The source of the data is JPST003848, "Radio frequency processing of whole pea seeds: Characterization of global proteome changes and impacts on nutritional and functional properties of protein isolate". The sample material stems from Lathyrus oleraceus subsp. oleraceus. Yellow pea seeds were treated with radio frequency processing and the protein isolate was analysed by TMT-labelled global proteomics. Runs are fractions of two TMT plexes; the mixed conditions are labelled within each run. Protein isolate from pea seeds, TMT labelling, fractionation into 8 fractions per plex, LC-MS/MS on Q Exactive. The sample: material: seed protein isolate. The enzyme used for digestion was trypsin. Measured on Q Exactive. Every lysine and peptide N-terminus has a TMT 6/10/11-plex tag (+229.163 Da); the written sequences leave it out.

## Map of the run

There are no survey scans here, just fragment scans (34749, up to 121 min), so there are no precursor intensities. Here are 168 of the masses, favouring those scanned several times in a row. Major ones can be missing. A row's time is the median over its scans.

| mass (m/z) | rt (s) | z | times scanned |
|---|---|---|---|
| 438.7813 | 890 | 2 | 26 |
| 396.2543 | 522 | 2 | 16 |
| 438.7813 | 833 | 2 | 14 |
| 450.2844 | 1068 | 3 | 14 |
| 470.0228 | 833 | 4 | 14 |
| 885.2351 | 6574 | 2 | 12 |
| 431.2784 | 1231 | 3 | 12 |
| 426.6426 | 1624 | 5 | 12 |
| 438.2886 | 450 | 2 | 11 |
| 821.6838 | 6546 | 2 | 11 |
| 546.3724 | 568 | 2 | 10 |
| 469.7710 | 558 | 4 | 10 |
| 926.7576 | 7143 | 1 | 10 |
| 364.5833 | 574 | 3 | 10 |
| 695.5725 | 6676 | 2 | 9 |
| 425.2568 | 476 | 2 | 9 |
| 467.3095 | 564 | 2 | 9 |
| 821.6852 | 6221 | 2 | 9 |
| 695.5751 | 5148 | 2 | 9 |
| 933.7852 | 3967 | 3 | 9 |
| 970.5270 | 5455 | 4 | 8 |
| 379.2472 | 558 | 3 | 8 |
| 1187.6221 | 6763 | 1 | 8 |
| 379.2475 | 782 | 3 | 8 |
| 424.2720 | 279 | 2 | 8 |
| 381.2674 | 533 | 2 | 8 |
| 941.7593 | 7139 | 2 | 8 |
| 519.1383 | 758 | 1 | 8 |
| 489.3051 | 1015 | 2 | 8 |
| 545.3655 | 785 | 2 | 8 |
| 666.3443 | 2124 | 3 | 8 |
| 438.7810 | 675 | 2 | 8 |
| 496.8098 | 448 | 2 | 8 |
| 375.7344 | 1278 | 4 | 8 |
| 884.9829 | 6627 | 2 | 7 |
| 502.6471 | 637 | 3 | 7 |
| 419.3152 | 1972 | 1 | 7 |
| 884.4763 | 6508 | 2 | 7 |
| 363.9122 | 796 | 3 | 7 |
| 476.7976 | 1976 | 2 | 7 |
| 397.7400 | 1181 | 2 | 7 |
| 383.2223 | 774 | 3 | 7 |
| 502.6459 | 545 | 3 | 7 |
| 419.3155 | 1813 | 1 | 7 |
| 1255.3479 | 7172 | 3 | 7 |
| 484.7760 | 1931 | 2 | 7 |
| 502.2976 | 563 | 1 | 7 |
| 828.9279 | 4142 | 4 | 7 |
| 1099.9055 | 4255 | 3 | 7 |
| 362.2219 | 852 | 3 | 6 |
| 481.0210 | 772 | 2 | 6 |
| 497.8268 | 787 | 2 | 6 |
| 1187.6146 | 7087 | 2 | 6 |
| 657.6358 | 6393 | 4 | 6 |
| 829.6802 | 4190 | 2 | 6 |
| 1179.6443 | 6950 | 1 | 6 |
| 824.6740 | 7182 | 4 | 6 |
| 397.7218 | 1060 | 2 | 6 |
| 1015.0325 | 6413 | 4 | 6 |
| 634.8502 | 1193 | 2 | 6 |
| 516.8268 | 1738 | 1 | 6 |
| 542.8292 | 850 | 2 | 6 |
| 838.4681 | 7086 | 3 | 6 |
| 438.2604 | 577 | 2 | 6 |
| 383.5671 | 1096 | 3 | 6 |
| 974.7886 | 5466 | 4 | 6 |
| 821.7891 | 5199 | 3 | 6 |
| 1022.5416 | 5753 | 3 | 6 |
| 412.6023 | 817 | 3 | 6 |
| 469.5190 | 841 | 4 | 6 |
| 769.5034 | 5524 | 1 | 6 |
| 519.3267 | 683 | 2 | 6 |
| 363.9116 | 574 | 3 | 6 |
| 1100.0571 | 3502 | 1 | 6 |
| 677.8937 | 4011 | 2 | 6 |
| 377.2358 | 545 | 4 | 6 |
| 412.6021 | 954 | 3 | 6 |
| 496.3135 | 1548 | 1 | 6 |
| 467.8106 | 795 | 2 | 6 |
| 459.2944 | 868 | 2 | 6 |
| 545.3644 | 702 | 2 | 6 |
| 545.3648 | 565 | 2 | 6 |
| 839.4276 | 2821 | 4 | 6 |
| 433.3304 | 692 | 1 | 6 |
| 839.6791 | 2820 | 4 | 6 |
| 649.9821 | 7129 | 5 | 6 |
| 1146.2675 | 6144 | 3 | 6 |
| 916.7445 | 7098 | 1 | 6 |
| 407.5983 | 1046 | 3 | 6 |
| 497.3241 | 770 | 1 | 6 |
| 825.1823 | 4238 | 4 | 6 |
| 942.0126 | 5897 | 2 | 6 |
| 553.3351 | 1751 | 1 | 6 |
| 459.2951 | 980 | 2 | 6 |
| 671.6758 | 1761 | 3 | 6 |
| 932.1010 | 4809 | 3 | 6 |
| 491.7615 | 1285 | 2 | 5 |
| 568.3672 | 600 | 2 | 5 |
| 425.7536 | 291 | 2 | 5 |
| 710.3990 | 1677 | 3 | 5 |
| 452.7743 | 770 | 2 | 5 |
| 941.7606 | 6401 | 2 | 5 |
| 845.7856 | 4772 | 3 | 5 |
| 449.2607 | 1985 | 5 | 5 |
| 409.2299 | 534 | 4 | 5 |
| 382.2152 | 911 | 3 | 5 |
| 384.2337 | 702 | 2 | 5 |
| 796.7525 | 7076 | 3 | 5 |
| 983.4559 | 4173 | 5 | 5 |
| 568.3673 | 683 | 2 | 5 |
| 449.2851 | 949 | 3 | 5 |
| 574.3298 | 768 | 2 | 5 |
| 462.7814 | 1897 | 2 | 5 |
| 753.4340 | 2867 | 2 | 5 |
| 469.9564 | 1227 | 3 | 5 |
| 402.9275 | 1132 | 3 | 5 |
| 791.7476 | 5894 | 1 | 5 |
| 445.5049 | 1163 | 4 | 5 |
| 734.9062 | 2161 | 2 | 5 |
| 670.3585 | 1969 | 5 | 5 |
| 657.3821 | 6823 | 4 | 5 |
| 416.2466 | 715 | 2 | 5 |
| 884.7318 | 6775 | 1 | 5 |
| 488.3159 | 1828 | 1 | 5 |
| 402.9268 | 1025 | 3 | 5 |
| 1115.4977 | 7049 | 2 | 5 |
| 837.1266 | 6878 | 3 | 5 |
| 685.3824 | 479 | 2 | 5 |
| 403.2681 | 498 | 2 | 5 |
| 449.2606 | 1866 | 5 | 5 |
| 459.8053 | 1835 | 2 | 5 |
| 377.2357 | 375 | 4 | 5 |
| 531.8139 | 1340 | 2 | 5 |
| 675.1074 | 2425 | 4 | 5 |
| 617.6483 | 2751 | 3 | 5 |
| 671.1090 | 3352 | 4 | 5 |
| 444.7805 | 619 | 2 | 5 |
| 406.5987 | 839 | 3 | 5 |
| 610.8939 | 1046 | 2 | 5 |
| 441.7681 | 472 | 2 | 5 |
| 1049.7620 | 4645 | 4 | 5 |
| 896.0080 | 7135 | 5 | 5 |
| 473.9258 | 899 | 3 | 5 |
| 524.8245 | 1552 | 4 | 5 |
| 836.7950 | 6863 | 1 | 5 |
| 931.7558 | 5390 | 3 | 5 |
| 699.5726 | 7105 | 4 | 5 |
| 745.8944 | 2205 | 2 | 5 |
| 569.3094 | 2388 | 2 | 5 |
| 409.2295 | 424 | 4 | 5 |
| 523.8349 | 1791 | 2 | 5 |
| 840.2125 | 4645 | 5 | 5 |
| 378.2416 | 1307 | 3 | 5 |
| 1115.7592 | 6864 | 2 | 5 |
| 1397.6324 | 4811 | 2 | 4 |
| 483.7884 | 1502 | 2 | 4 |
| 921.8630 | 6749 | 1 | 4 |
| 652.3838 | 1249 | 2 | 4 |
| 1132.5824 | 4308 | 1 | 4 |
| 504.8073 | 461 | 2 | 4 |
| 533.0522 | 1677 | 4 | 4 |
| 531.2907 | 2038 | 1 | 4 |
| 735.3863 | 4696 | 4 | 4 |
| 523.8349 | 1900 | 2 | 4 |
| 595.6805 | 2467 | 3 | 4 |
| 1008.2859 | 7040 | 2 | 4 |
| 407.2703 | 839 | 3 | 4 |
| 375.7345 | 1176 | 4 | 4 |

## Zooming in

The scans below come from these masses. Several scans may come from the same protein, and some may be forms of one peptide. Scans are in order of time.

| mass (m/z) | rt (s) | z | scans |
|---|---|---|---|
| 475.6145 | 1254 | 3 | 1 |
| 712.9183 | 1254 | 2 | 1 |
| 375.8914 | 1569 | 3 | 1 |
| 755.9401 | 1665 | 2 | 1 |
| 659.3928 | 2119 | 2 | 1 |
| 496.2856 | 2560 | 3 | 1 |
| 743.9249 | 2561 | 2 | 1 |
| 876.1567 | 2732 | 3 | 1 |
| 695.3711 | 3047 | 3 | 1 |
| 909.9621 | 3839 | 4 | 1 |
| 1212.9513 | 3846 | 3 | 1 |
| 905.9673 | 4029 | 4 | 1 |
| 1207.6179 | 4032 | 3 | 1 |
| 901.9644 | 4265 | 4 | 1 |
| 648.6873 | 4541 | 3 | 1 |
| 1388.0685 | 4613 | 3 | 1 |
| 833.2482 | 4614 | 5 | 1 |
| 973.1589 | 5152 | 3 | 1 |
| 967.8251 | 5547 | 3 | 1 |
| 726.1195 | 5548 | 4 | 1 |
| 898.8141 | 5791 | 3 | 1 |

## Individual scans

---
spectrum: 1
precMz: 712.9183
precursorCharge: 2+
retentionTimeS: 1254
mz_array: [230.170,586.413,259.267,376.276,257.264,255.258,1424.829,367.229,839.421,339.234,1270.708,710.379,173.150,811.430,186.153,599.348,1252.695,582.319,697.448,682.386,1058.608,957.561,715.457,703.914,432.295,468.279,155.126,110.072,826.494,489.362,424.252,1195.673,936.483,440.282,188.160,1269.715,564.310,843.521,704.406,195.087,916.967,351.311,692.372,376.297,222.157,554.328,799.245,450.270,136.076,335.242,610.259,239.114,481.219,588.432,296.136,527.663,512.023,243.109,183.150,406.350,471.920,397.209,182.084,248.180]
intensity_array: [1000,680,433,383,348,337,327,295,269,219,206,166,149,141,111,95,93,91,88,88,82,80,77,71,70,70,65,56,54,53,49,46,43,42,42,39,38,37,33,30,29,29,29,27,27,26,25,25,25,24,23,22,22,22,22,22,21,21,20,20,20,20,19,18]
Ranking:
* HTNQEPIK	0.99
Protein: SMP domain-containing protein (KIW84_065611, A0A9D4WDI4)
Annotation: 110.072 Imm-H | 230.170 tag ion | 243.109 int. NQ | 339.234 a1 | 367.229 b1 | 376.276 y1 | 440.282 a2 | 450.270 b2-H2O | 468.279 b2 | 489.362 y2 | 554.328 a3 | 564.310 b3-H2O | 582.319 b3 | 586.413 y3 | 682.386 a4 | 692.372 b4-H2O | 697.448 y4-H2O | 703.914 prec-H2O 2+ | 704.406 prec-NH3 2+ | 710.379 b4 | 715.457 y4 | 811.430 a5 | 826.494 y5-NH3 | 839.421 b5 | 843.521 y5 | 936.483 b6 | 957.561 y6 | 1058.608 y7 | 1424.829 prec

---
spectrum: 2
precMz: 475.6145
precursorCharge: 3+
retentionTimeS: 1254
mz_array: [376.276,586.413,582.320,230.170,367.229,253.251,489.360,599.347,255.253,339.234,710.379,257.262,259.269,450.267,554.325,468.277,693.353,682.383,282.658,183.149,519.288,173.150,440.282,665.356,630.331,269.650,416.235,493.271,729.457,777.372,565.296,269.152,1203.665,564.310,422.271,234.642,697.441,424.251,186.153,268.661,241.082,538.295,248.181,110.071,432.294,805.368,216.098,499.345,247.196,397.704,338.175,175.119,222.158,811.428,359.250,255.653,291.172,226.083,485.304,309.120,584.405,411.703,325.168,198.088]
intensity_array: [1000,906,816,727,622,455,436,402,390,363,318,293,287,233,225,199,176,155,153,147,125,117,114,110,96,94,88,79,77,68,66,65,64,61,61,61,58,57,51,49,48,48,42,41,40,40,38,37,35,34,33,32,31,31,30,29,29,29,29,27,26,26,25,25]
Same neutral mass as scan 1, at another charge and at about the same time. Recurring here: that scan's b1, b2, b3, b4, y1, y2 and y3.
Ranking:
* HTNQEPIK	0.99
Protein: SMP domain-containing protein (KIW84_065611, A0A9D4WDI4)
Annotation: 110.071 Imm-H | 198.088 int. TN-H2O | 216.098 int. TN | 230.170 tag ion | 234.642 b2 2+ | 282.658 b3-H2O 2+ | 339.234 a1 | 359.250 y1-NH3 | 367.229 b1 | 376.276 y1 | 411.703 b5-NH3 2+ | 440.282 a2 | 450.267 b2-H2O | 468.277 b2 | 489.360 y2 | 554.325 a3 | 564.310 b3-H2O | 565.296 b3-NH3 | 582.320 b3 | 586.413 y3 | 682.383 a4 | 693.353 b4-NH3 | 697.441 y4-H2O | 710.379 b4

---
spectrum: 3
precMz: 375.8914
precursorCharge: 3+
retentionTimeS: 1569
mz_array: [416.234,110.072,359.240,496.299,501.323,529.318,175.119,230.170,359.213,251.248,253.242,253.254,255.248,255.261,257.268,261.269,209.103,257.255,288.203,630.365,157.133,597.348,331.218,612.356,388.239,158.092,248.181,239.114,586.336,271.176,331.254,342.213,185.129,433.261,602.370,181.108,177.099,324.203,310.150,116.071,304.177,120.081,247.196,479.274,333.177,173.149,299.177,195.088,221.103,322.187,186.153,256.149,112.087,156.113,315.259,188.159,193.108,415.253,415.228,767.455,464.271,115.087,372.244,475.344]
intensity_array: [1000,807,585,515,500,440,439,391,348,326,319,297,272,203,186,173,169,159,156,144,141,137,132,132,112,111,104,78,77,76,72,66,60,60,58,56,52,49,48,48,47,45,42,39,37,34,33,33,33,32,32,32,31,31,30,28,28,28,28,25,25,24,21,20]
Ranking:
* EGITHALR	0.99
Protein: glutamate--tRNA ligase (KIW84_064246, A0A9D4WDU0)
Annotation: 110.072 Imm-H | 112.087 Imm-R-NH3 | 157.133 int. AL-CO | 158.092 y1-NH3 | 175.119 y1 | 181.108 int. HA-CO | 185.129 int. AL | 209.103 int. HA | 221.103 int. TH-H2O | 230.170 tag ion | 239.114 int. TH | 271.176 y2-NH3 | 288.203 y2 | 299.177 y5 2+ | 310.150 int. THA | 322.187 int. HAL | 331.218 a1 | 342.213 y3-NH3 | 359.213 b1 | 359.240 y3 | 388.239 a2 | 416.234 b2 | 479.274 y4-NH3 | 496.299 y4 | 501.323 a3 | 529.318 b3 | 597.348 y5 | 602.370 a4 | 612.356 b4-H2O | 630.365 b4 | 767.455 y7

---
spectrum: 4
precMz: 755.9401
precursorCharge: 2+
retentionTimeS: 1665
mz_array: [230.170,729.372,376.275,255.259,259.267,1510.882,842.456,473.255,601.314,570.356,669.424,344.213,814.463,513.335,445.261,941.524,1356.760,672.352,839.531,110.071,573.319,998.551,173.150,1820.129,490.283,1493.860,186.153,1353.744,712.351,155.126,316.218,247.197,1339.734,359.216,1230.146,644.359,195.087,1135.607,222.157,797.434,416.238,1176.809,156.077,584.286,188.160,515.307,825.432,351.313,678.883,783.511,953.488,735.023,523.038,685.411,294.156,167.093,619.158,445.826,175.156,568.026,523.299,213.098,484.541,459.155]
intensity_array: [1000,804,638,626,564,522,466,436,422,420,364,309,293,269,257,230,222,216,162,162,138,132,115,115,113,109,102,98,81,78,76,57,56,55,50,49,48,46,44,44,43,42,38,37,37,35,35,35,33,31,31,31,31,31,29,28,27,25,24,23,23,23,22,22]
Ranking:
* NEQAGIVGHK	0.99
Protein: SMP domain-containing protein (KIW84_065611, A0A9D4WDI4)
Annotation: 110.071 Imm-H | 167.093 int. GH-CO | 195.087 int. GH | 230.170 tag ion | 294.156 int. VGH | 316.218 a1 | 344.213 b1 | 376.275 y1 | 445.261 a2 | 473.255 b2 | 513.335 y2 | 570.356 y3 | 573.319 a3 | 584.286 b3-NH3 | 601.314 b3 | 644.359 a4 | 669.424 y4 | 672.352 b4 | 712.351 b5-NH3 | 729.372 b5 | 814.463 a6 | 825.432 b6-NH3 | 839.531 y6 | 842.456 b6 | 941.524 b7 | 998.551 b8 | 1135.607 b9 | 1510.882 prec

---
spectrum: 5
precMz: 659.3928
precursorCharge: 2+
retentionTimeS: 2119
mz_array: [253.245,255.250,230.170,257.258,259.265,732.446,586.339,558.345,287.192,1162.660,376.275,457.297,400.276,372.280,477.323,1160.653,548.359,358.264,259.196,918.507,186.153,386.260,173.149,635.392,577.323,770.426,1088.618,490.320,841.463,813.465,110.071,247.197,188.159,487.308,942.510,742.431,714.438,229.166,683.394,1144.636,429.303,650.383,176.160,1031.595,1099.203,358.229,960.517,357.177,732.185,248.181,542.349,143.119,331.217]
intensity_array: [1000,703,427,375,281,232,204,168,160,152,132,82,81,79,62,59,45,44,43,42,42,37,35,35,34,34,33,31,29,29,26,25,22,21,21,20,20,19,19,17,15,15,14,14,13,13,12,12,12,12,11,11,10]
Ranking:
* GLGEPSATK	0.99
Protein: glutamate--tRNA ligase (KIW84_064246, A0A9D4WDU0)
Annotation: 230.170 tag ion | 259.196 a1 | 287.192 b1 | 357.177 int. PSAT | 358.264 y1-H2O | 372.280 a2 | 376.275 y1 | 400.276 b2 | 429.303 a3 | 457.297 b3 | 477.323 y2 | 548.359 y3 | 558.345 a4 | 586.339 b4 | 635.392 y4 | 650.383 prec-H2O 2+ | 683.394 b5 | 714.438 y5-H2O | 732.446 y5 | 742.431 a6 | 770.426 b6 | 813.465 a7 | 841.463 b7 | 918.507 y7 | 942.510 b8 | 1031.595 y8

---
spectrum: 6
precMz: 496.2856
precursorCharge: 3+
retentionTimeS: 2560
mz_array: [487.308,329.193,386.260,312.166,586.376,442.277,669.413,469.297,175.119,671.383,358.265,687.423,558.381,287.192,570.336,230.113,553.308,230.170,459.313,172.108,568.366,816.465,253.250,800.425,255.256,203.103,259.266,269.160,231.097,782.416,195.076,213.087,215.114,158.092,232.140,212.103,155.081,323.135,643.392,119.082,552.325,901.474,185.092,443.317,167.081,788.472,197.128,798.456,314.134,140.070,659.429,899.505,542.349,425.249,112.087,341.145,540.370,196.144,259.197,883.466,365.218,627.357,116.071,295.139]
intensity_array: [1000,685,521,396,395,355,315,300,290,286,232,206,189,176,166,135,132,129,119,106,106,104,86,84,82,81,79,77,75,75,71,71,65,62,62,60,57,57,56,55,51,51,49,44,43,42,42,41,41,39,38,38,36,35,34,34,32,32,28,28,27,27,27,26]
Ranking:
* GVTVTETQLPGR	0.99
Protein: SMP domain-containing protein (KIW84_065611, A0A9D4WDI4)
Annotation: 112.087 Imm-R-NH3 | 155.081 int. PG | 158.092 y1-NH3 | 175.119 y1 | 203.103 int. TE-CO | 212.103 int. TQ-H2O | 213.087 int. TE-H2O | 215.114 y2-NH3 | 230.113 int. TQ | 230.170 tag ion | 231.097 int. TE | 232.140 y2 | 259.197 a1 | 287.192 b1 | 312.166 y3-NH3 | 329.193 y3 | 358.265 a2 | 386.260 b2 | 425.249 y4-NH3 | 442.277 y4 | 459.313 a3 | 469.297 b3-H2O | 487.308 b3 | 553.308 y5-NH3 | 558.381 a4 | 568.366 b4-H2O | 570.336 y5 | 586.376 b4 | 659.429 a5 | 669.413 b5-H2O | 671.383 y6 | 687.423 b5 | 782.416 y7-H2O | 788.472 a6 | 798.456 b6-H2O | 800.425 y7 | 816.465 b6 | 883.466 y8-H2O | 899.505 b7-H2O | 901.474 y8

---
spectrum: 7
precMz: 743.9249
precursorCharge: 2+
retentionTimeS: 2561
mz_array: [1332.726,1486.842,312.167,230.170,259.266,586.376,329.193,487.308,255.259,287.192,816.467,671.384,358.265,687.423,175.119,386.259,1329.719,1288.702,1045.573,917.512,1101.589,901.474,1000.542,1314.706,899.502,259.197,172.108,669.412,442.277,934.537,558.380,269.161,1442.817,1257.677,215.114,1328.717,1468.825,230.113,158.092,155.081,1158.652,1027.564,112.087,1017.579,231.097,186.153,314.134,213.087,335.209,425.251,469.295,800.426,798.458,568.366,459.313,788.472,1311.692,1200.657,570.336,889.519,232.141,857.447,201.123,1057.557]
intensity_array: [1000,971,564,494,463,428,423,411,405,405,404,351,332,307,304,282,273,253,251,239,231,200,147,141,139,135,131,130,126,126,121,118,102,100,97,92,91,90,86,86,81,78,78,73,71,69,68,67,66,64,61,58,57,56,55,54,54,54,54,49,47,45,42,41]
The same neutral mass as scan 6, at another charge and at about the same time. Recurring here: scan 6's y1, y2, y3, y4, y5, y6, y7 and y8.
Ranking:
* GVTVTETQLPGR	0.99
Protein: SMP domain-containing protein (KIW84_065611, A0A9D4WDI4)
Annotation: 112.087 Imm-R-NH3 | 155.081 int. PG | 158.092 y1-NH3 | 175.119 y1 | 201.123 int. VT | 213.087 int. TE-H2O | 215.114 y2-NH3 | 230.113 int. TQ | 230.170 tag ion | 231.097 int. TE | 232.141 y2 | 259.197 a1 | 287.192 b1 | 312.167 y3-NH3 | 329.193 y3 | 358.265 a2 | 386.259 b2 | 425.251 y4-NH3 | 442.277 y4 | 459.313 a3 | 469.295 b3-H2O | 487.308 b3 | 558.380 a4 | 568.366 b4-H2O | 570.336 y5 | 586.376 b4 | 669.412 b5-H2O | 671.384 y6 | 687.423 b5 | 788.472 a6 | 798.458 b6-H2O | 800.426 y7 | 816.467 b6 | 889.519 a7 | 899.502 b7-H2O | 901.474 y8 | 917.512 b7 | 1000.542 y9 | 1017.579 a8 | 1027.564 b8-H2O | 1045.573 b8 | 1101.589 y10 | 1158.652 b9 | 1200.657 y11 | 1486.842 prec

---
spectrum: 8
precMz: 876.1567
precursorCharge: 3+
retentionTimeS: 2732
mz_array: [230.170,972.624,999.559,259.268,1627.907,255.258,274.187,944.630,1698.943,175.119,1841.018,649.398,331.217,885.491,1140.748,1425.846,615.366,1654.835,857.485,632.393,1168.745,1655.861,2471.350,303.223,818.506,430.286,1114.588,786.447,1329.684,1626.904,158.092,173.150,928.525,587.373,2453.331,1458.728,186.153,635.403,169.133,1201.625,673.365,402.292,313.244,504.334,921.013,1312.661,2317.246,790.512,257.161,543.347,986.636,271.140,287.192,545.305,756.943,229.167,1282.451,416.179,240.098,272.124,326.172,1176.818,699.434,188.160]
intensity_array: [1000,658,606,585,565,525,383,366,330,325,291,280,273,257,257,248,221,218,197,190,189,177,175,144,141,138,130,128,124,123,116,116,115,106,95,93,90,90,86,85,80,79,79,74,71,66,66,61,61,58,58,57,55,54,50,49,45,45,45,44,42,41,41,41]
Ranking:
* TVGQKPVEQSDAAAIQAAEVR	0.99
Protein: SMP domain-containing protein (KIW84_065611, A0A9D4WDI4)
Annotation: 158.092 y1-NH3 | 175.119 y1 | 230.170 tag ion | 257.161 y2-NH3 | 271.140 int. QAA | 272.124 int. AAE | 274.187 y2 | 303.223 a1 | 326.172 int. PVE | 331.217 b1 | 402.292 a2 | 430.286 b2 | 543.347 int. GQK | 545.305 y5 | 587.373 a4 | 615.366 b4 | 649.398 b8 2+ | 673.365 y6 | 756.943 b10 2+ | 786.447 y7 | 857.485 y8 | 885.491 b13 2+ | 921.013 b14 2+ | 928.525 y9 | 944.630 a5 | 972.624 b5 | 999.559 y10 | 1114.588 y11 | 1140.748 a7 | 1168.745 b7 | 1201.625 y12 | 1312.661 y13-NH3 | 1329.684 y13 | 1425.846 b9 | 1458.728 y14 | 1627.907 b11 | 1654.835 y16 | 1698.943 b12 | 1841.018 b14

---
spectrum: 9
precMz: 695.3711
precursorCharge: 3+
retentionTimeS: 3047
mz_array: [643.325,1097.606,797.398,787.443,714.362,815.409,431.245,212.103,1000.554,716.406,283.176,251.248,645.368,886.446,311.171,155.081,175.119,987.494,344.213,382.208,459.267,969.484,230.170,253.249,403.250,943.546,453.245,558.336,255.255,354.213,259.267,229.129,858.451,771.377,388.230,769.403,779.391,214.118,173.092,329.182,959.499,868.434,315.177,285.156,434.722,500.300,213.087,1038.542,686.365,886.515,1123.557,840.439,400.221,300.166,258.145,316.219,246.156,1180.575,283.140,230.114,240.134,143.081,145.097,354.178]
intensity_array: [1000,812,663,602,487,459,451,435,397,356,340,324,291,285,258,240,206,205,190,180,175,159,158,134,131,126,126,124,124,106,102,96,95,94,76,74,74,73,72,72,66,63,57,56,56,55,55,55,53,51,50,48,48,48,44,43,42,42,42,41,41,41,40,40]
Ranking:
* NSPDATATPGGVAASVAAAAR	0.99
Protein: SMP domain-containing protein (KIW84_065611, A0A9D4WDI4)
Annotation: 143.081 int. AA | 145.097 int. AT-CO | 155.081 int. PG | 173.092 int. AT | 175.119 y1 | 212.103 int. PGG | 213.087 int. PD | 214.118 int. GGV | 229.129 y2-NH3 | 230.114 int. AAS | 230.170 tag ion | 240.134 int. ASV-H2O | 246.156 y2 | 258.145 int. ASV | 285.156 int. GGVA | 300.166 y3-NH3 | 311.171 int. PGGV | 316.219 a1 | 329.182 int. VAAS | 344.213 b1 | 382.208 int. PGGVA | 388.230 y4 | 403.250 a2 | 431.245 b2 | 453.245 int. PGGVAA | 459.267 y5 | 500.300 a3 | 558.336 y6 | 643.325 b4 | 645.368 y7 | 686.365 a5 | 714.362 b5 | 716.406 y8 | 787.443 y9 | 797.398 b6-H2O | 815.409 b6 | 858.451 a7 | 868.434 b7-H2O | 886.446 b7 | 886.515 y10 | 959.499 a8 | 969.484 b8-H2O | 987.494 b8 | 1000.554 y12 | 1097.606 y13 | 1123.557 b10-H2O | 1180.575 b11-H2O

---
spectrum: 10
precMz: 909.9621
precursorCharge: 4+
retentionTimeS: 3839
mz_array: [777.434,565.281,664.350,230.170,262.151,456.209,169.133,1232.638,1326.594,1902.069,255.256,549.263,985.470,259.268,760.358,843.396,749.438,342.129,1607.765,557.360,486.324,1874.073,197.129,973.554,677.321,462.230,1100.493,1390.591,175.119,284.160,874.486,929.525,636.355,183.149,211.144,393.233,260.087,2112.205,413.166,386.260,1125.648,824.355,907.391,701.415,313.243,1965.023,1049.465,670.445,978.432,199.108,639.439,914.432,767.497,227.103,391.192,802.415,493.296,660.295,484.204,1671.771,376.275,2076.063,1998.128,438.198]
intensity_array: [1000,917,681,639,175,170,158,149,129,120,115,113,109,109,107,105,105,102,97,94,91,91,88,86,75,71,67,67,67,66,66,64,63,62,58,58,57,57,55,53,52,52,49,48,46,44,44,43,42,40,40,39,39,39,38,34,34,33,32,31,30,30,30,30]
Ranking:
* YGDVLPVSGDLAQKPIAPEDAAM[Oxidation]M[Oxidation]QSAESR	0.99
Protein: SMP domain-containing protein (KIW84_065611, A0A9D4WDI4)
Annotation: 169.133 int. PV-CO | 175.119 y1 | 183.149 int. LP-CO | 197.129 int. PV | 199.108 int. PE-CO | 211.144 int. LP | 227.103 int. PE | 230.170 tag ion | 260.087 int. SGD | 262.151 y2 | 284.160 int. PVS | 342.129 int. PED | 391.192 y3 | 393.233 b1 | 413.166 int. APED | 456.209 int. PVSGD | 462.230 y4 | 484.204 int. PEDAA | 486.324 int. QK | 549.263 y5 | 557.360 int. AQK | 565.281 b3 | 636.355 a4 | 639.439 int. KPIA | 660.295 y6-NH3 | 664.350 b4 | 670.445 int. LAQK | 677.321 y6 | 749.438 a5 | 760.358 y7-CH4SO | 777.434 b5 | 824.355 y7 | 874.486 b6 | 907.391 y8-CH4SO | 973.554 b7 | 978.432 y9-CH4SO | 1049.465 y10-CH4SO | 1232.638 b10 | 1390.591 y13-CH4SO | 1671.771 y16-CH4SO | 1874.073 a14 | 1902.069 b14 | 2112.205 b16

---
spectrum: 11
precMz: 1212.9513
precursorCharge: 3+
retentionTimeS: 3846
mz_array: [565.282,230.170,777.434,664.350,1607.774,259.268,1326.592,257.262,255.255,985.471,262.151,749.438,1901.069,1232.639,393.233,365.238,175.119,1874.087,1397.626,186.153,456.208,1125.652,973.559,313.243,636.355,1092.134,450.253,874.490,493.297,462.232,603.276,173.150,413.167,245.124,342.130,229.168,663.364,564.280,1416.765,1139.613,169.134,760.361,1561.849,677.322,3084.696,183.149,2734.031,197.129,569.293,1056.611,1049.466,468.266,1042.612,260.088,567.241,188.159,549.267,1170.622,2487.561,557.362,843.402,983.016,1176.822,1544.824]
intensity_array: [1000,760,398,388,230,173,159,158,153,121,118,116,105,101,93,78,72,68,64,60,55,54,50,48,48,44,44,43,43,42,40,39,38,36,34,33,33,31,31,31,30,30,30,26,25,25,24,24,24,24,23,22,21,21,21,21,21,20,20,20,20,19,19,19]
The same neutral mass as scan 10, in a different charge state and at about the same time. Recurring here: scan 10's b6, b7, b10, y1, y2, y4, y5 and y6.
Ranking:
* YGDVLPVSGDLAQKPIAPEDAAM[Oxidation]M[Oxidation]QSAESR	0.99
Protein: SMP domain-containing protein (KIW84_065611, A0A9D4WDI4)
Annotation: 169.134 int. PV-CO | 175.119 y1 | 197.129 int. PV | 230.170 tag ion | 245.124 y2-NH3 | 260.088 int. SGD | 262.151 y2 | 342.130 int. PED | 365.238 a1 | 393.233 b1 | 413.167 int. APED | 450.253 b2 | 456.208 int. PVSGD | 462.232 y4 | 549.267 y5 | 557.362 int. AQK | 565.282 b3 | 569.293 int. PVSGDL | 636.355 a4 | 664.350 b4 | 677.322 y6 | 749.438 a5 | 760.361 y7-CH4SO | 777.434 b5 | 874.490 b6 | 973.559 b7 | 1049.466 y10-CH4SO | 1056.611 b16 2+ | 1092.134 b17 2+ | 1232.639 b10 | 1416.765 b12 | 1544.824 b13

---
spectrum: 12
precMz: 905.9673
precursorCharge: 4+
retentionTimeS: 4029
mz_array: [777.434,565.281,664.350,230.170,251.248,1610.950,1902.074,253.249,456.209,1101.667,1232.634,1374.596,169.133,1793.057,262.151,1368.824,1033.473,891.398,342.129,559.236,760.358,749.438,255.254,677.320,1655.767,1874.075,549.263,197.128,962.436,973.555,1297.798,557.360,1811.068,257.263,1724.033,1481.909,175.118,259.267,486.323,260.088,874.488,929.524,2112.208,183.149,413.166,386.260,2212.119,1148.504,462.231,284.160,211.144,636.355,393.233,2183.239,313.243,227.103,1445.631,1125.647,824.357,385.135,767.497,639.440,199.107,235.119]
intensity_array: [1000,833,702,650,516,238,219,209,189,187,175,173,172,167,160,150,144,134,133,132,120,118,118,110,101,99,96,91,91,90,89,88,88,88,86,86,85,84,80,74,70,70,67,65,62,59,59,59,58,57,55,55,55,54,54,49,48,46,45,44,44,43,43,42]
Against scan 10, this peptide measures about 15.98 Da lighter. The peaks in common include scan 10's b14, b16, y1, y2, y4, y5, y6 and y7.
Ranking:
* YGDVLPVSGDLAQKPIAPEDAAMM[Oxidation]QSAESR	0.95
* YGDVLPVSGDLAQKPIAPEDAAM[Oxidation]MQSAESR	0.05
Protein: SMP domain-containing protein (KIW84_065611, A0A9D4WDI4)
Annotation (first sequence): 169.133 int. PV-CO | 175.118 y1 | 183.149 int. LP-CO | 197.128 int. PV | 199.107 int. PE-CO | 211.144 int. LP | 227.103 int. PE | 230.170 tag ion | 260.088 int. SGD | 262.151 y2 | 284.160 int. PVS | 342.129 int. PED | 393.233 b1 | 413.166 int. APED | 456.209 int. PVSGD | 462.231 y4 | 486.323 int. QK | 549.263 y5 | 557.360 int. AQK | 565.281 b3 | 636.355 a4 | 639.440 int. KPIA | 664.350 b4 | 677.320 y6 | 749.438 a5 | 760.358 y7-CH4SO | 777.434 b5 | 824.357 y7 | 874.488 b6 | 891.398 y8-CH4SO | 962.436 y9-CH4SO | 973.555 b7 | 1033.473 y10-CH4SO | 1148.504 y11-CH4SO | 1232.634 b10 | 1374.596 y13-CH4SO | 1445.631 y14-CH4SO | 1655.767 y16-CH4SO | 1874.075 a14 | 1902.074 b14 | 2112.208 b16 | 2183.239 b17 | 2212.119 y19-CH4SO

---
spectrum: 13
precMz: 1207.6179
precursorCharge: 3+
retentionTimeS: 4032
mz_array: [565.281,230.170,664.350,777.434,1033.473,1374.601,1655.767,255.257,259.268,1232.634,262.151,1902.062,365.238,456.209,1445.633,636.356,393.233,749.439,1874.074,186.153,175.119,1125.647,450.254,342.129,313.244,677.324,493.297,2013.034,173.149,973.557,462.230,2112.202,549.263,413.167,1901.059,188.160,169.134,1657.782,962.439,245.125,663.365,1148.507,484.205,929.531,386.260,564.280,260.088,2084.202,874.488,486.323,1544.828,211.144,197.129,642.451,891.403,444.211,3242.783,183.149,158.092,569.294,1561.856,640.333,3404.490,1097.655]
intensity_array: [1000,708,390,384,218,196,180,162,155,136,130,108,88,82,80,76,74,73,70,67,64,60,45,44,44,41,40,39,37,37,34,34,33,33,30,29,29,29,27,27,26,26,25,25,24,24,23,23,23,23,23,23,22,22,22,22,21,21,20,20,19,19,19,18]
The same neutral mass as scan 12, in a different charge state and at about the same time. A modification may sit on another residue here, which would move the fragments between the two sites. Shared peaks include that scan's b10, b14, b16, y1, y2, y4, y5 and y6.
Ranking:
* YGDVLPVSGDLAQKPIAPEDAAM[Oxidation]MQSAESR	0.55
* YGDVLPVSGDLAQKPIAPEDAAMM[Oxidation]QSAESR	0.45
Protein: SMP domain-containing protein (KIW84_065611, A0A9D4WDI4)
Annotation (first sequence): 158.092 y1-NH3 | 169.134 int. PV-CO | 175.119 y1 | 183.149 int. LP-CO | 197.129 int. PV | 211.144 int. LP | 230.170 tag ion | 245.125 y2-NH3 | 260.088 int. SGD | 262.151 y2 | 342.129 int. PED | 365.238 a1 | 393.233 b1 | 413.167 int. APED | 450.254 b2 | 456.209 int. PVSGD | 462.230 y4 | 484.205 int. PEDAA | 486.323 int. QK | 549.263 y5 | 565.281 b3 | 569.294 int. PVSGDL | 636.356 a4 | 664.350 b4 | 677.324 y6 | 749.439 a5 | 777.434 b5 | 874.488 b6 | 891.403 y8-CH4SO | 962.439 y9-CH4SO | 973.557 b7 | 1033.473 y10-CH4SO | 1148.507 y11-CH4SO | 1232.634 b10 | 1374.601 y13-CH4SO | 1445.633 y14-CH4SO | 1544.828 b13 | 1655.767 y16-CH4SO | 1874.074 a14 | 1902.062 b14 | 2013.034 y17-CH4SO | 2084.202 a16 | 2112.202 b16

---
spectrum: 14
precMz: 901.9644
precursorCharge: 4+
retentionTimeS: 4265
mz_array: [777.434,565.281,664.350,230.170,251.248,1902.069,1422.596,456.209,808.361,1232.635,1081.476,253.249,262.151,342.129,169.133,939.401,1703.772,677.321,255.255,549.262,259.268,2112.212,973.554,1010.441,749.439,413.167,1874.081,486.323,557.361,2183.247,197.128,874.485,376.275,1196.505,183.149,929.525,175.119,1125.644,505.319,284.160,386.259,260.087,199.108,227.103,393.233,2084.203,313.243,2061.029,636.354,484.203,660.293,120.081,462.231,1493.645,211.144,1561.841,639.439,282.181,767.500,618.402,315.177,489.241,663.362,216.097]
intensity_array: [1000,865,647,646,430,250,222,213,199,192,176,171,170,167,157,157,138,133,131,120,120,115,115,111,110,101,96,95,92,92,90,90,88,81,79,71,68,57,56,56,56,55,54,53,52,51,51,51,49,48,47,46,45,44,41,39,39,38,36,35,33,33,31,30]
Compared with scan 12, this peptide measures about 16.01 Da lighter. Recurring here: scan 12's b14, b16, b17, y1, y2, y4, y5 and y6. Moved by the same mass: scan 12's y7 to 808.361.
Ranking:
* YGDVLPVSGDLAQKPIAPEDAAMMQSAESR	0.99
Protein: SMP domain-containing protein (KIW84_065611, A0A9D4WDI4)
Annotation: 169.133 int. PV-CO | 175.119 y1 | 183.149 int. LP-CO | 197.128 int. PV | 199.108 int. PE-CO | 211.144 int. LP | 216.097 int. QS | 227.103 int. PE | 230.170 tag ion | 260.087 int. SGD | 262.151 y2 | 282.181 int. PIA | 284.160 int. PVS | 342.129 int. PED | 393.233 b1 | 413.167 int. APED | 456.209 int. PVSGD | 462.231 y4 | 484.203 int. PEDAA | 486.323 int. QK | 549.262 y5 | 557.361 int. AQK | 565.281 b3 | 636.354 a4 | 639.439 int. KPIA | 660.293 y6-NH3 | 664.350 b4 | 677.321 y6 | 749.439 a5 | 777.434 b5 | 808.361 y7 | 874.485 b6 | 939.401 y8 | 973.554 b7 | 1010.441 y9 | 1081.476 y10 | 1196.505 y11 | 1232.635 b10 | 1422.596 y13 | 1493.645 y14 | 1703.772 y16 | 1874.081 a14 | 1902.069 b14 | 2061.029 y17 | 2084.203 a16 | 2112.212 b16 | 2183.247 b17

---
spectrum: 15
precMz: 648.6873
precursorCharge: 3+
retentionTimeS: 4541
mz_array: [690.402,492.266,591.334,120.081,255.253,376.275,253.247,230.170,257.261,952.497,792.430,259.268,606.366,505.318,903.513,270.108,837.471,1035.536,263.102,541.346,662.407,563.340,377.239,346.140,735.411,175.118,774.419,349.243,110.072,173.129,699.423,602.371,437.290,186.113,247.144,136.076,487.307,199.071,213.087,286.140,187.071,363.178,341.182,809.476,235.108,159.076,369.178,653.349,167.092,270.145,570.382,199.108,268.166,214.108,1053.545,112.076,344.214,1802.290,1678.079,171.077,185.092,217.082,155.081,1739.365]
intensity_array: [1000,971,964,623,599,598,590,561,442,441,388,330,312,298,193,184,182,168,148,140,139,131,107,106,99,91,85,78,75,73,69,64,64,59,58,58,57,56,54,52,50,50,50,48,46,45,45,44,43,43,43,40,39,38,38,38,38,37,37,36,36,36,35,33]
Ranking:
* FDVVFDTVGETEK	0.99
Protein: Enoyl reductase (ER) domain-containing protein (KIW84_034988, A0A9D4XZV7)
Annotation: 120.081 Imm-F | 159.076 int. GE-CO | 187.071 int. GE | 199.071 int. DT-H2O | 217.082 int. DT | 230.170 tag ion | 235.108 int. FD-CO | 247.144 int. VF | 263.102 int. FD | 286.140 int. VGE | 349.243 a1 | 376.275 y1 | 377.239 b1 | 487.307 y2-H2O | 492.266 b2 | 505.318 y2 | 563.340 a3 | 591.334 b3 | 606.366 y3 | 662.407 a4 | 690.402 b4 | 735.411 y4 | 774.419 y5-H2O | 792.430 y5 | 809.476 a5 | 837.471 b5 | 952.497 b6 | 1035.536 b7-H2O | 1053.545 b7

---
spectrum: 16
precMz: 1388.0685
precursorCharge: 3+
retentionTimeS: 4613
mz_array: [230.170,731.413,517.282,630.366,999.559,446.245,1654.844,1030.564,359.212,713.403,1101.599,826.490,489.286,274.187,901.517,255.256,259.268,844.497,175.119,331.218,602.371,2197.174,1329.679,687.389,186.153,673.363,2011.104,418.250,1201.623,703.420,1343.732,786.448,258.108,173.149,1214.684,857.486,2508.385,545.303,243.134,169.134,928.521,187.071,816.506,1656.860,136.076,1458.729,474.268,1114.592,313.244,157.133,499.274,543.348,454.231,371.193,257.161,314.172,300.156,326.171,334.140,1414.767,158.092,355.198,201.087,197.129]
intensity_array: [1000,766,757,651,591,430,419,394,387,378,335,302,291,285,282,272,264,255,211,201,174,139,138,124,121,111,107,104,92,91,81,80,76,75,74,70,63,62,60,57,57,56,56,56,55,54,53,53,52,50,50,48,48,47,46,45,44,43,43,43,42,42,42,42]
Compared with scan 8, the neutral mass is about 1535.74 Da heavier. The peaks in common include that scan's y8, y9, y10, y11, y12, y13, y14 and y16. Shifted by that mass: that scan's b5 to 2508.385 (b20 here).
Ranking:
* ESALTIGEALEATSYTVGQKPVEQSDAAAIQAAEVR	0.99
Protein: SMP domain-containing protein (KIW84_065611, A0A9D4WDI4)
Annotation: 136.076 Imm-Y | 158.092 y1-NH3 | 169.134 int. PV-CO | 175.119 y1 | 187.071 int. GE | 197.129 int. PV | 201.087 int. EA | 230.170 tag ion | 243.134 int. LE | 257.161 y2-NH3 | 258.108 int. EQ | 274.187 y2 | 300.156 int. IGE | 314.172 int. EAL | 326.171 int. PVE | 331.218 a1 | 359.212 b1 | 371.193 int. IGEA | 418.250 a2 | 446.245 b2 | 454.231 int. PVEQ | 474.268 y4 | 489.286 a3 | 499.274 b3-H2O | 517.282 b3 | 543.348 int. GQK | 545.303 y5 | 602.371 a4 | 630.366 b4 | 673.363 y6 | 703.420 a5 | 713.403 b5-H2O | 731.413 b5 | 786.448 y7 | 816.506 a6 | 826.490 b6-H2O | 844.497 b6 | 857.486 y8 | 901.517 b7 | 928.521 y9 | 999.559 y10 | 1030.564 b8 | 1101.599 b9 | 1114.592 y11 | 1201.623 y12 | 1214.684 b10 | 1329.679 y13 | 1343.732 b11 | 1414.767 b12 | 1458.729 y14 | 1654.844 y16 | 2197.174 y19 | 2508.385 b20

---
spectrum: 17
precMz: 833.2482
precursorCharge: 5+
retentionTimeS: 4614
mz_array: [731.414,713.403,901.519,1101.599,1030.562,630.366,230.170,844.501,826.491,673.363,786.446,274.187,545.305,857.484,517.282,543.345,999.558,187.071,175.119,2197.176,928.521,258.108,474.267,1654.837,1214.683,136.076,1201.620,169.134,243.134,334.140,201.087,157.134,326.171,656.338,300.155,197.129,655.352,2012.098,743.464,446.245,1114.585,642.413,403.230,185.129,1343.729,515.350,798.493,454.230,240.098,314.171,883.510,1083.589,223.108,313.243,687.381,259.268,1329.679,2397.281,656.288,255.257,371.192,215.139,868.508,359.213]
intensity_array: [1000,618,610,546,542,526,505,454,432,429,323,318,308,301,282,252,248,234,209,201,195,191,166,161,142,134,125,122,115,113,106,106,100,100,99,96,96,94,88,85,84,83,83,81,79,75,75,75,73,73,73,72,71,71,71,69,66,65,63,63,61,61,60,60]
The same neutral mass as scan 16, at another charge and at about the same time. The peaks in common include that scan's y8, y9, y10, y11, y12, y13, y16 and y19.
Ranking:
* ESALTIGEALEATSYTVGQKPVEQSDAAAIQAAEVR	0.99
Protein: SMP domain-containing protein (KIW84_065611, A0A9D4WDI4)
Annotation: 136.076 Imm-Y | 157.134 int. AL-CO | 169.134 int. PV-CO | 175.119 y1 | 185.129 int. AL | 187.071 int. GE | 197.129 int. PV | 201.087 int. EA | 215.139 int. LT | 230.170 tag ion | 240.098 int. EQ-H2O | 243.134 int. LE | 258.108 int. EQ | 274.187 y2 | 300.155 int. IGE | 314.171 int. EAL | 326.171 int. PVE | 359.213 b1 | 371.192 int. IGEA | 403.230 y3 | 446.245 b2 | 454.230 int. PVEQ | 474.267 y4 | 517.282 b3 | 543.345 int. GQK | 545.305 y5 | 630.366 b4 | 642.413 int. VGQK | 655.352 y6-H2O | 656.288 int. PVEQSD | 656.338 y6-NH3 | 673.363 y6 | 713.403 b5-H2O | 731.414 b5 | 786.446 y7 | 826.491 b6-H2O | 844.501 b6 | 857.484 y8 | 883.510 b7-H2O | 901.519 b7 | 928.521 y9 | 999.558 y10 | 1030.562 b8 | 1083.589 b9-H2O | 1101.599 b9 | 1114.585 y11 | 1201.620 y12 | 1214.683 b10 | 1329.679 y13 | 1343.729 b11 | 1654.837 y16 | 2012.098 y17 | 2197.176 y19 | 2397.281 y21

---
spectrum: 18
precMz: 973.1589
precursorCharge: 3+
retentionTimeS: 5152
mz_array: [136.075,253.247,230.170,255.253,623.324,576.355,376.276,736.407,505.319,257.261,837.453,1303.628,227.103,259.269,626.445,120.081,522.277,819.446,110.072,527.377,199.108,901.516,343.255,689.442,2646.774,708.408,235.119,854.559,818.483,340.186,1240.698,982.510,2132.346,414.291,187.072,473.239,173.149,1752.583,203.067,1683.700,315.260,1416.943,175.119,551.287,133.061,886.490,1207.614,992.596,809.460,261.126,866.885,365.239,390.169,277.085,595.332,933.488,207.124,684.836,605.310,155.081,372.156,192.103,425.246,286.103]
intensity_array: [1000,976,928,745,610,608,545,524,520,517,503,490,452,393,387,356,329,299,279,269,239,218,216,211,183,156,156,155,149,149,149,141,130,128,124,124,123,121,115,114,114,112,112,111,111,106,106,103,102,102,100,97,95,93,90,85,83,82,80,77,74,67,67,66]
Ranking:
* YETITYTSDYFPELM[Oxidation]ELAEK	0.99
Protein: glutamate--tRNA ligase (KIW84_064246, A0A9D4WDU0)
Annotation: 120.081 Imm-F | 136.075 Imm-Y | 199.108 int. PE-CO | 203.067 int. SD | 227.103 int. PE | 230.170 tag ion | 261.126 int. LM[Oxidation] | 277.085 int. M[Oxidation]E | 340.186 int. PEL | 365.239 a1 | 372.156 int. ELM[Oxidation]-H2O | 376.276 y1 | 390.169 int. ELM[Oxidation] | 505.319 y2 | 522.277 b2 | 576.355 y3 | 595.332 a3 | 605.310 b3-H2O | 623.324 b3 | 689.442 y4 | 736.407 b4 | 809.460 a5 | 818.483 y5 | 819.446 b5-H2O | 837.453 b5 | 901.516 y6-CH4SO | 982.510 b6-H2O | 1240.698 y9-CH4SO | 1303.628 b9

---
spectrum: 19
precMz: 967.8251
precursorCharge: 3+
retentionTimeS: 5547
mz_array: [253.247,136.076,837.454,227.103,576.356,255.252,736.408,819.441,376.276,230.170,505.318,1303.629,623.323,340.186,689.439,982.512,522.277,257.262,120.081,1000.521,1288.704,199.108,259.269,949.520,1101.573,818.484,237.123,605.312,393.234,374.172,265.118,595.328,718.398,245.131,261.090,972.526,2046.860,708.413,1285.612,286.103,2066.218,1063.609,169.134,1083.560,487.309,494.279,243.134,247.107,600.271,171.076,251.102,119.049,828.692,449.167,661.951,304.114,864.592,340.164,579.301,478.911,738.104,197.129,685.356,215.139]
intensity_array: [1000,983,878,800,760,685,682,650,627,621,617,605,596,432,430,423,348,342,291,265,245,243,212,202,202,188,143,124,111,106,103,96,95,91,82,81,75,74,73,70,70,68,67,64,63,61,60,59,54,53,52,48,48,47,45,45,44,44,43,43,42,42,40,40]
Compared with scan 18, the neutral mass is about 16.00 Da lighter. Shared peaks include that scan's b4, b5, b9, y1, y2, y3, y4 and y5.
Ranking:
* YETITYTSDYFPELMELAEK	0.99
Protein: glutamate--tRNA ligase (KIW84_064246, A0A9D4WDU0)
Annotation: 120.081 Imm-F | 136.076 Imm-Y | 197.129 int. TI-H2O | 199.108 int. PE-CO | 215.139 int. TI | 227.103 int. PE | 230.170 tag ion | 237.123 int. TY-CO | 243.134 int. EL | 245.131 int. FP | 247.107 int. TY-H2O | 261.090 int. ME | 265.118 int. TY | 286.103 int. TSD-H2O | 304.114 int. TSD | 340.186 int. PEL | 374.172 int. FPE | 376.276 y1 | 393.234 b1 | 487.309 y2-H2O | 494.279 a2 | 505.318 y2 | 522.277 b2 | 576.356 y3 | 595.328 a3 | 600.271 int. PELME | 605.312 b3-H2O | 623.323 b3 | 689.439 y4 | 708.413 a4 | 736.408 b4 | 818.484 y5 | 819.441 b5-H2O | 837.454 b5 | 949.520 y6 | 972.526 a6 | 982.512 b6-H2O | 1000.521 b6 | 1083.560 b7-H2O | 1101.573 b7 | 1285.612 b9-H2O | 1288.704 y9 | 1303.629 b9

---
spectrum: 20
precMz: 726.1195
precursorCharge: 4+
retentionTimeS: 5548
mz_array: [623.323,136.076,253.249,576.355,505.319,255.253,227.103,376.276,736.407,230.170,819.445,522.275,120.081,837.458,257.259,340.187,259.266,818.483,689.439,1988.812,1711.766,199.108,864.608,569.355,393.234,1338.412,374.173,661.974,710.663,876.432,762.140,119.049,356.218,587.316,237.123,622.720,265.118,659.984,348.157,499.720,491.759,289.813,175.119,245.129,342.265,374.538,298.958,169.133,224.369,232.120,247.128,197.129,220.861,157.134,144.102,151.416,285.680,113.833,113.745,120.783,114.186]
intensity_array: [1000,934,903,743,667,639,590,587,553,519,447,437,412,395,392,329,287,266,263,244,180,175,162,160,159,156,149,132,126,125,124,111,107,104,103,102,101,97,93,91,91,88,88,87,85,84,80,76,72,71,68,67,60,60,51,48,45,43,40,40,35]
Same neutral mass as scan 19, at another charge and at about the same time. Recurring here: scan 19's b3, b4, b5, y1, y2, y3, y4 and y5.
Ranking:
* YETITYTSDYFPELMELAEK	0.99
Protein: glutamate--tRNA ligase (KIW84_064246, A0A9D4WDU0)
Annotation: 120.081 Imm-F | 136.076 Imm-Y | 199.108 int. PE-CO | 227.103 int. PE | 230.170 tag ion | 237.123 int. TY-CO | 245.129 int. FP | 265.118 int. TY | 340.187 int. PEL | 374.173 int. FPE | 376.276 y1 | 393.234 b1 | 505.319 y2 | 522.275 b2 | 576.355 y3 | 623.323 b3 | 689.439 y4 | 736.407 b4 | 818.483 y5 | 819.445 b5-H2O | 837.458 b5

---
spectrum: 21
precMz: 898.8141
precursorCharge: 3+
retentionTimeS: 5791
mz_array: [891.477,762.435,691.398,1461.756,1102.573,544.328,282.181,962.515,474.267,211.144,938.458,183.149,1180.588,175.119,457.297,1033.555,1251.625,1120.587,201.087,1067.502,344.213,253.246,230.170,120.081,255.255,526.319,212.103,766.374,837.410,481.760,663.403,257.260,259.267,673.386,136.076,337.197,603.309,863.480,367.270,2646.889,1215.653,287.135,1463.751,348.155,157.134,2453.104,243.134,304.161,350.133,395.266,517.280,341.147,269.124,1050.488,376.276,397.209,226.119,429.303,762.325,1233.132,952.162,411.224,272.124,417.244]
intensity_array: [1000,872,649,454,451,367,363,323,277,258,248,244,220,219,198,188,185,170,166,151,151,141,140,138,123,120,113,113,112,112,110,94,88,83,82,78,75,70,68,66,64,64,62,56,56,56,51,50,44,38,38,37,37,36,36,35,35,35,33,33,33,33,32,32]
Ranking:
* NLSFAEAASLPLAIETAYEGLER	0.99
Protein: Enoyl reductase (ER) domain-containing protein (KIW84_034988, A0A9D4XZV7)
Annotation: 120.081 Imm-F | 136.076 Imm-Y | 175.119 y1 | 183.149 int. LP-CO | 201.087 int. AE | 211.144 int. LP | 230.170 tag ion | 243.134 int. IE | 272.124 int. AEA | 282.181 int. PLA | 287.135 y2-NH3 | 304.161 y2 | 344.213 b1 | 348.155 int. FAE | 350.133 int. YEG | 395.266 int. LPLA | 417.244 y3 | 429.303 a2 | 457.297 b2 | 474.267 y4 | 526.319 b3-H2O | 544.328 b3 | 603.309 y5 | 663.403 a4 | 673.386 b4-H2O | 691.398 b4 | 762.435 b5 | 766.374 y6 | 837.410 y7 | 863.480 a6 | 891.477 b6 | 938.458 y8 | 962.515 b7 | 1033.555 b8 | 1067.502 y9 | 1102.573 b9-H2O | 1120.587 b9 | 1180.588 y10 | 1215.653 b10-H2O | 1251.625 y11 | 1461.756 y13

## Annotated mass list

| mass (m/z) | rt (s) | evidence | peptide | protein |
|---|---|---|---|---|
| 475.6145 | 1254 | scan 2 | HTNQEPIK | SMP domain-containing protein (A0A9D4WDI4) |
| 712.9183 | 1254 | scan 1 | HTNQEPIK | SMP domain-containing protein (A0A9D4WDI4) |
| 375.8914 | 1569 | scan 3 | EGITHALR | glutamate--tRNA ligase (A0A9D4WDU0) |
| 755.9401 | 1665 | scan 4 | NEQAGIVGHK | SMP domain-containing protein (A0A9D4WDI4) |
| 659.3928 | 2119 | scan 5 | GLGEPSATK | glutamate--tRNA ligase (A0A9D4WDU0) |
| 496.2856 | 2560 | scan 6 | GVTVTETQLPGR | SMP domain-containing protein (A0A9D4WDI4) |
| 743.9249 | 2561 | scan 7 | GVTVTETQLPGR | SMP domain-containing protein (A0A9D4WDI4) |
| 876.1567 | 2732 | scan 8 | TVGQKPVEQSDAAAIQAAEVR | SMP domain-containing protein (A0A9D4WDI4) |
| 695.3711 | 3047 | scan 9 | NSPDATATPGGVAASVAAAAR | SMP domain-containing protein (A0A9D4WDI4) |
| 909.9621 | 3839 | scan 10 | YGDVLPVSGDLAQKPIAPEDAAM[Oxidation]M[Oxidation]QSAESR | SMP domain-containing protein (A0A9D4WDI4) |
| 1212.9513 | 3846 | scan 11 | YGDVLPVSGDLAQKPIAPEDAAM[Oxidation]M[Oxidation]QSAESR | SMP domain-containing protein (A0A9D4WDI4) |
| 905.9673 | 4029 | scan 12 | YGDVLPVSGDLAQKPIAPEDAAMM[Oxidation]QSAESR (site uncertain) | SMP domain-containing protein (A0A9D4WDI4) |
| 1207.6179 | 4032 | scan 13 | YGDVLPVSGDLAQKPIAPEDAAM[Oxidation]MQSAESR (site uncertain) | SMP domain-containing protein (A0A9D4WDI4) |
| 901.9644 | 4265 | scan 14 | YGDVLPVSGDLAQKPIAPEDAAMMQSAESR | SMP domain-containing protein (A0A9D4WDI4) |
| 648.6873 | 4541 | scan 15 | FDVVFDTVGETEK | Enoyl reductase (ER) domain-containing protein (A0A9D4XZV7) |
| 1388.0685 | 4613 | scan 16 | ESALTIGEALEATSYTVGQKPVEQSDAAAIQAAEVR | SMP domain-containing protein (A0A9D4WDI4) |
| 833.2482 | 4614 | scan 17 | ESALTIGEALEATSYTVGQKPVEQSDAAAIQAAEVR | SMP domain-containing protein (A0A9D4WDI4) |
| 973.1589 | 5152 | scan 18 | YETITYTSDYFPELM[Oxidation]ELAEK | glutamate--tRNA ligase (A0A9D4WDU0) |
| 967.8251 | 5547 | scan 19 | YETITYTSDYFPELMELAEK | glutamate--tRNA ligase (A0A9D4WDU0) |
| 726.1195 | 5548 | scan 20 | YETITYTSDYFPELMELAEK | glutamate--tRNA ligase (A0A9D4WDU0) |
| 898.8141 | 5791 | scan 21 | NLSFAEAASLPLAIETAYEGLER | Enoyl reductase (ER) domain-containing protein (A0A9D4XZV7) |

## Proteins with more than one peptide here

- Scans 1, 2, 4, 6, 7, 8, 9, 10, 11, 12, 13, 14, 16 and 17: 7 peptides of SMP domain-containing protein (KIW84_065611, A0A9D4WDI4). These scans cover residues 9-46, 67-76, 86-97, 128-163 and 230-250 of its 259 residues.
- Scans 3, 5, 18, 19 and 20: 3 peptides of glutamate--tRNA ligase (KIW84_064246, A0A9D4WDU0). These scans cover residues 175-183, 290-309 and 415-422 of its 733 residues.
- Scans 15 and 21: 2 peptides of Enoyl reductase (ER) domain-containing protein (KIW84_034988, A0A9D4XZV7). These scans cover residues 130-152 and 222-234 of its 317 residues.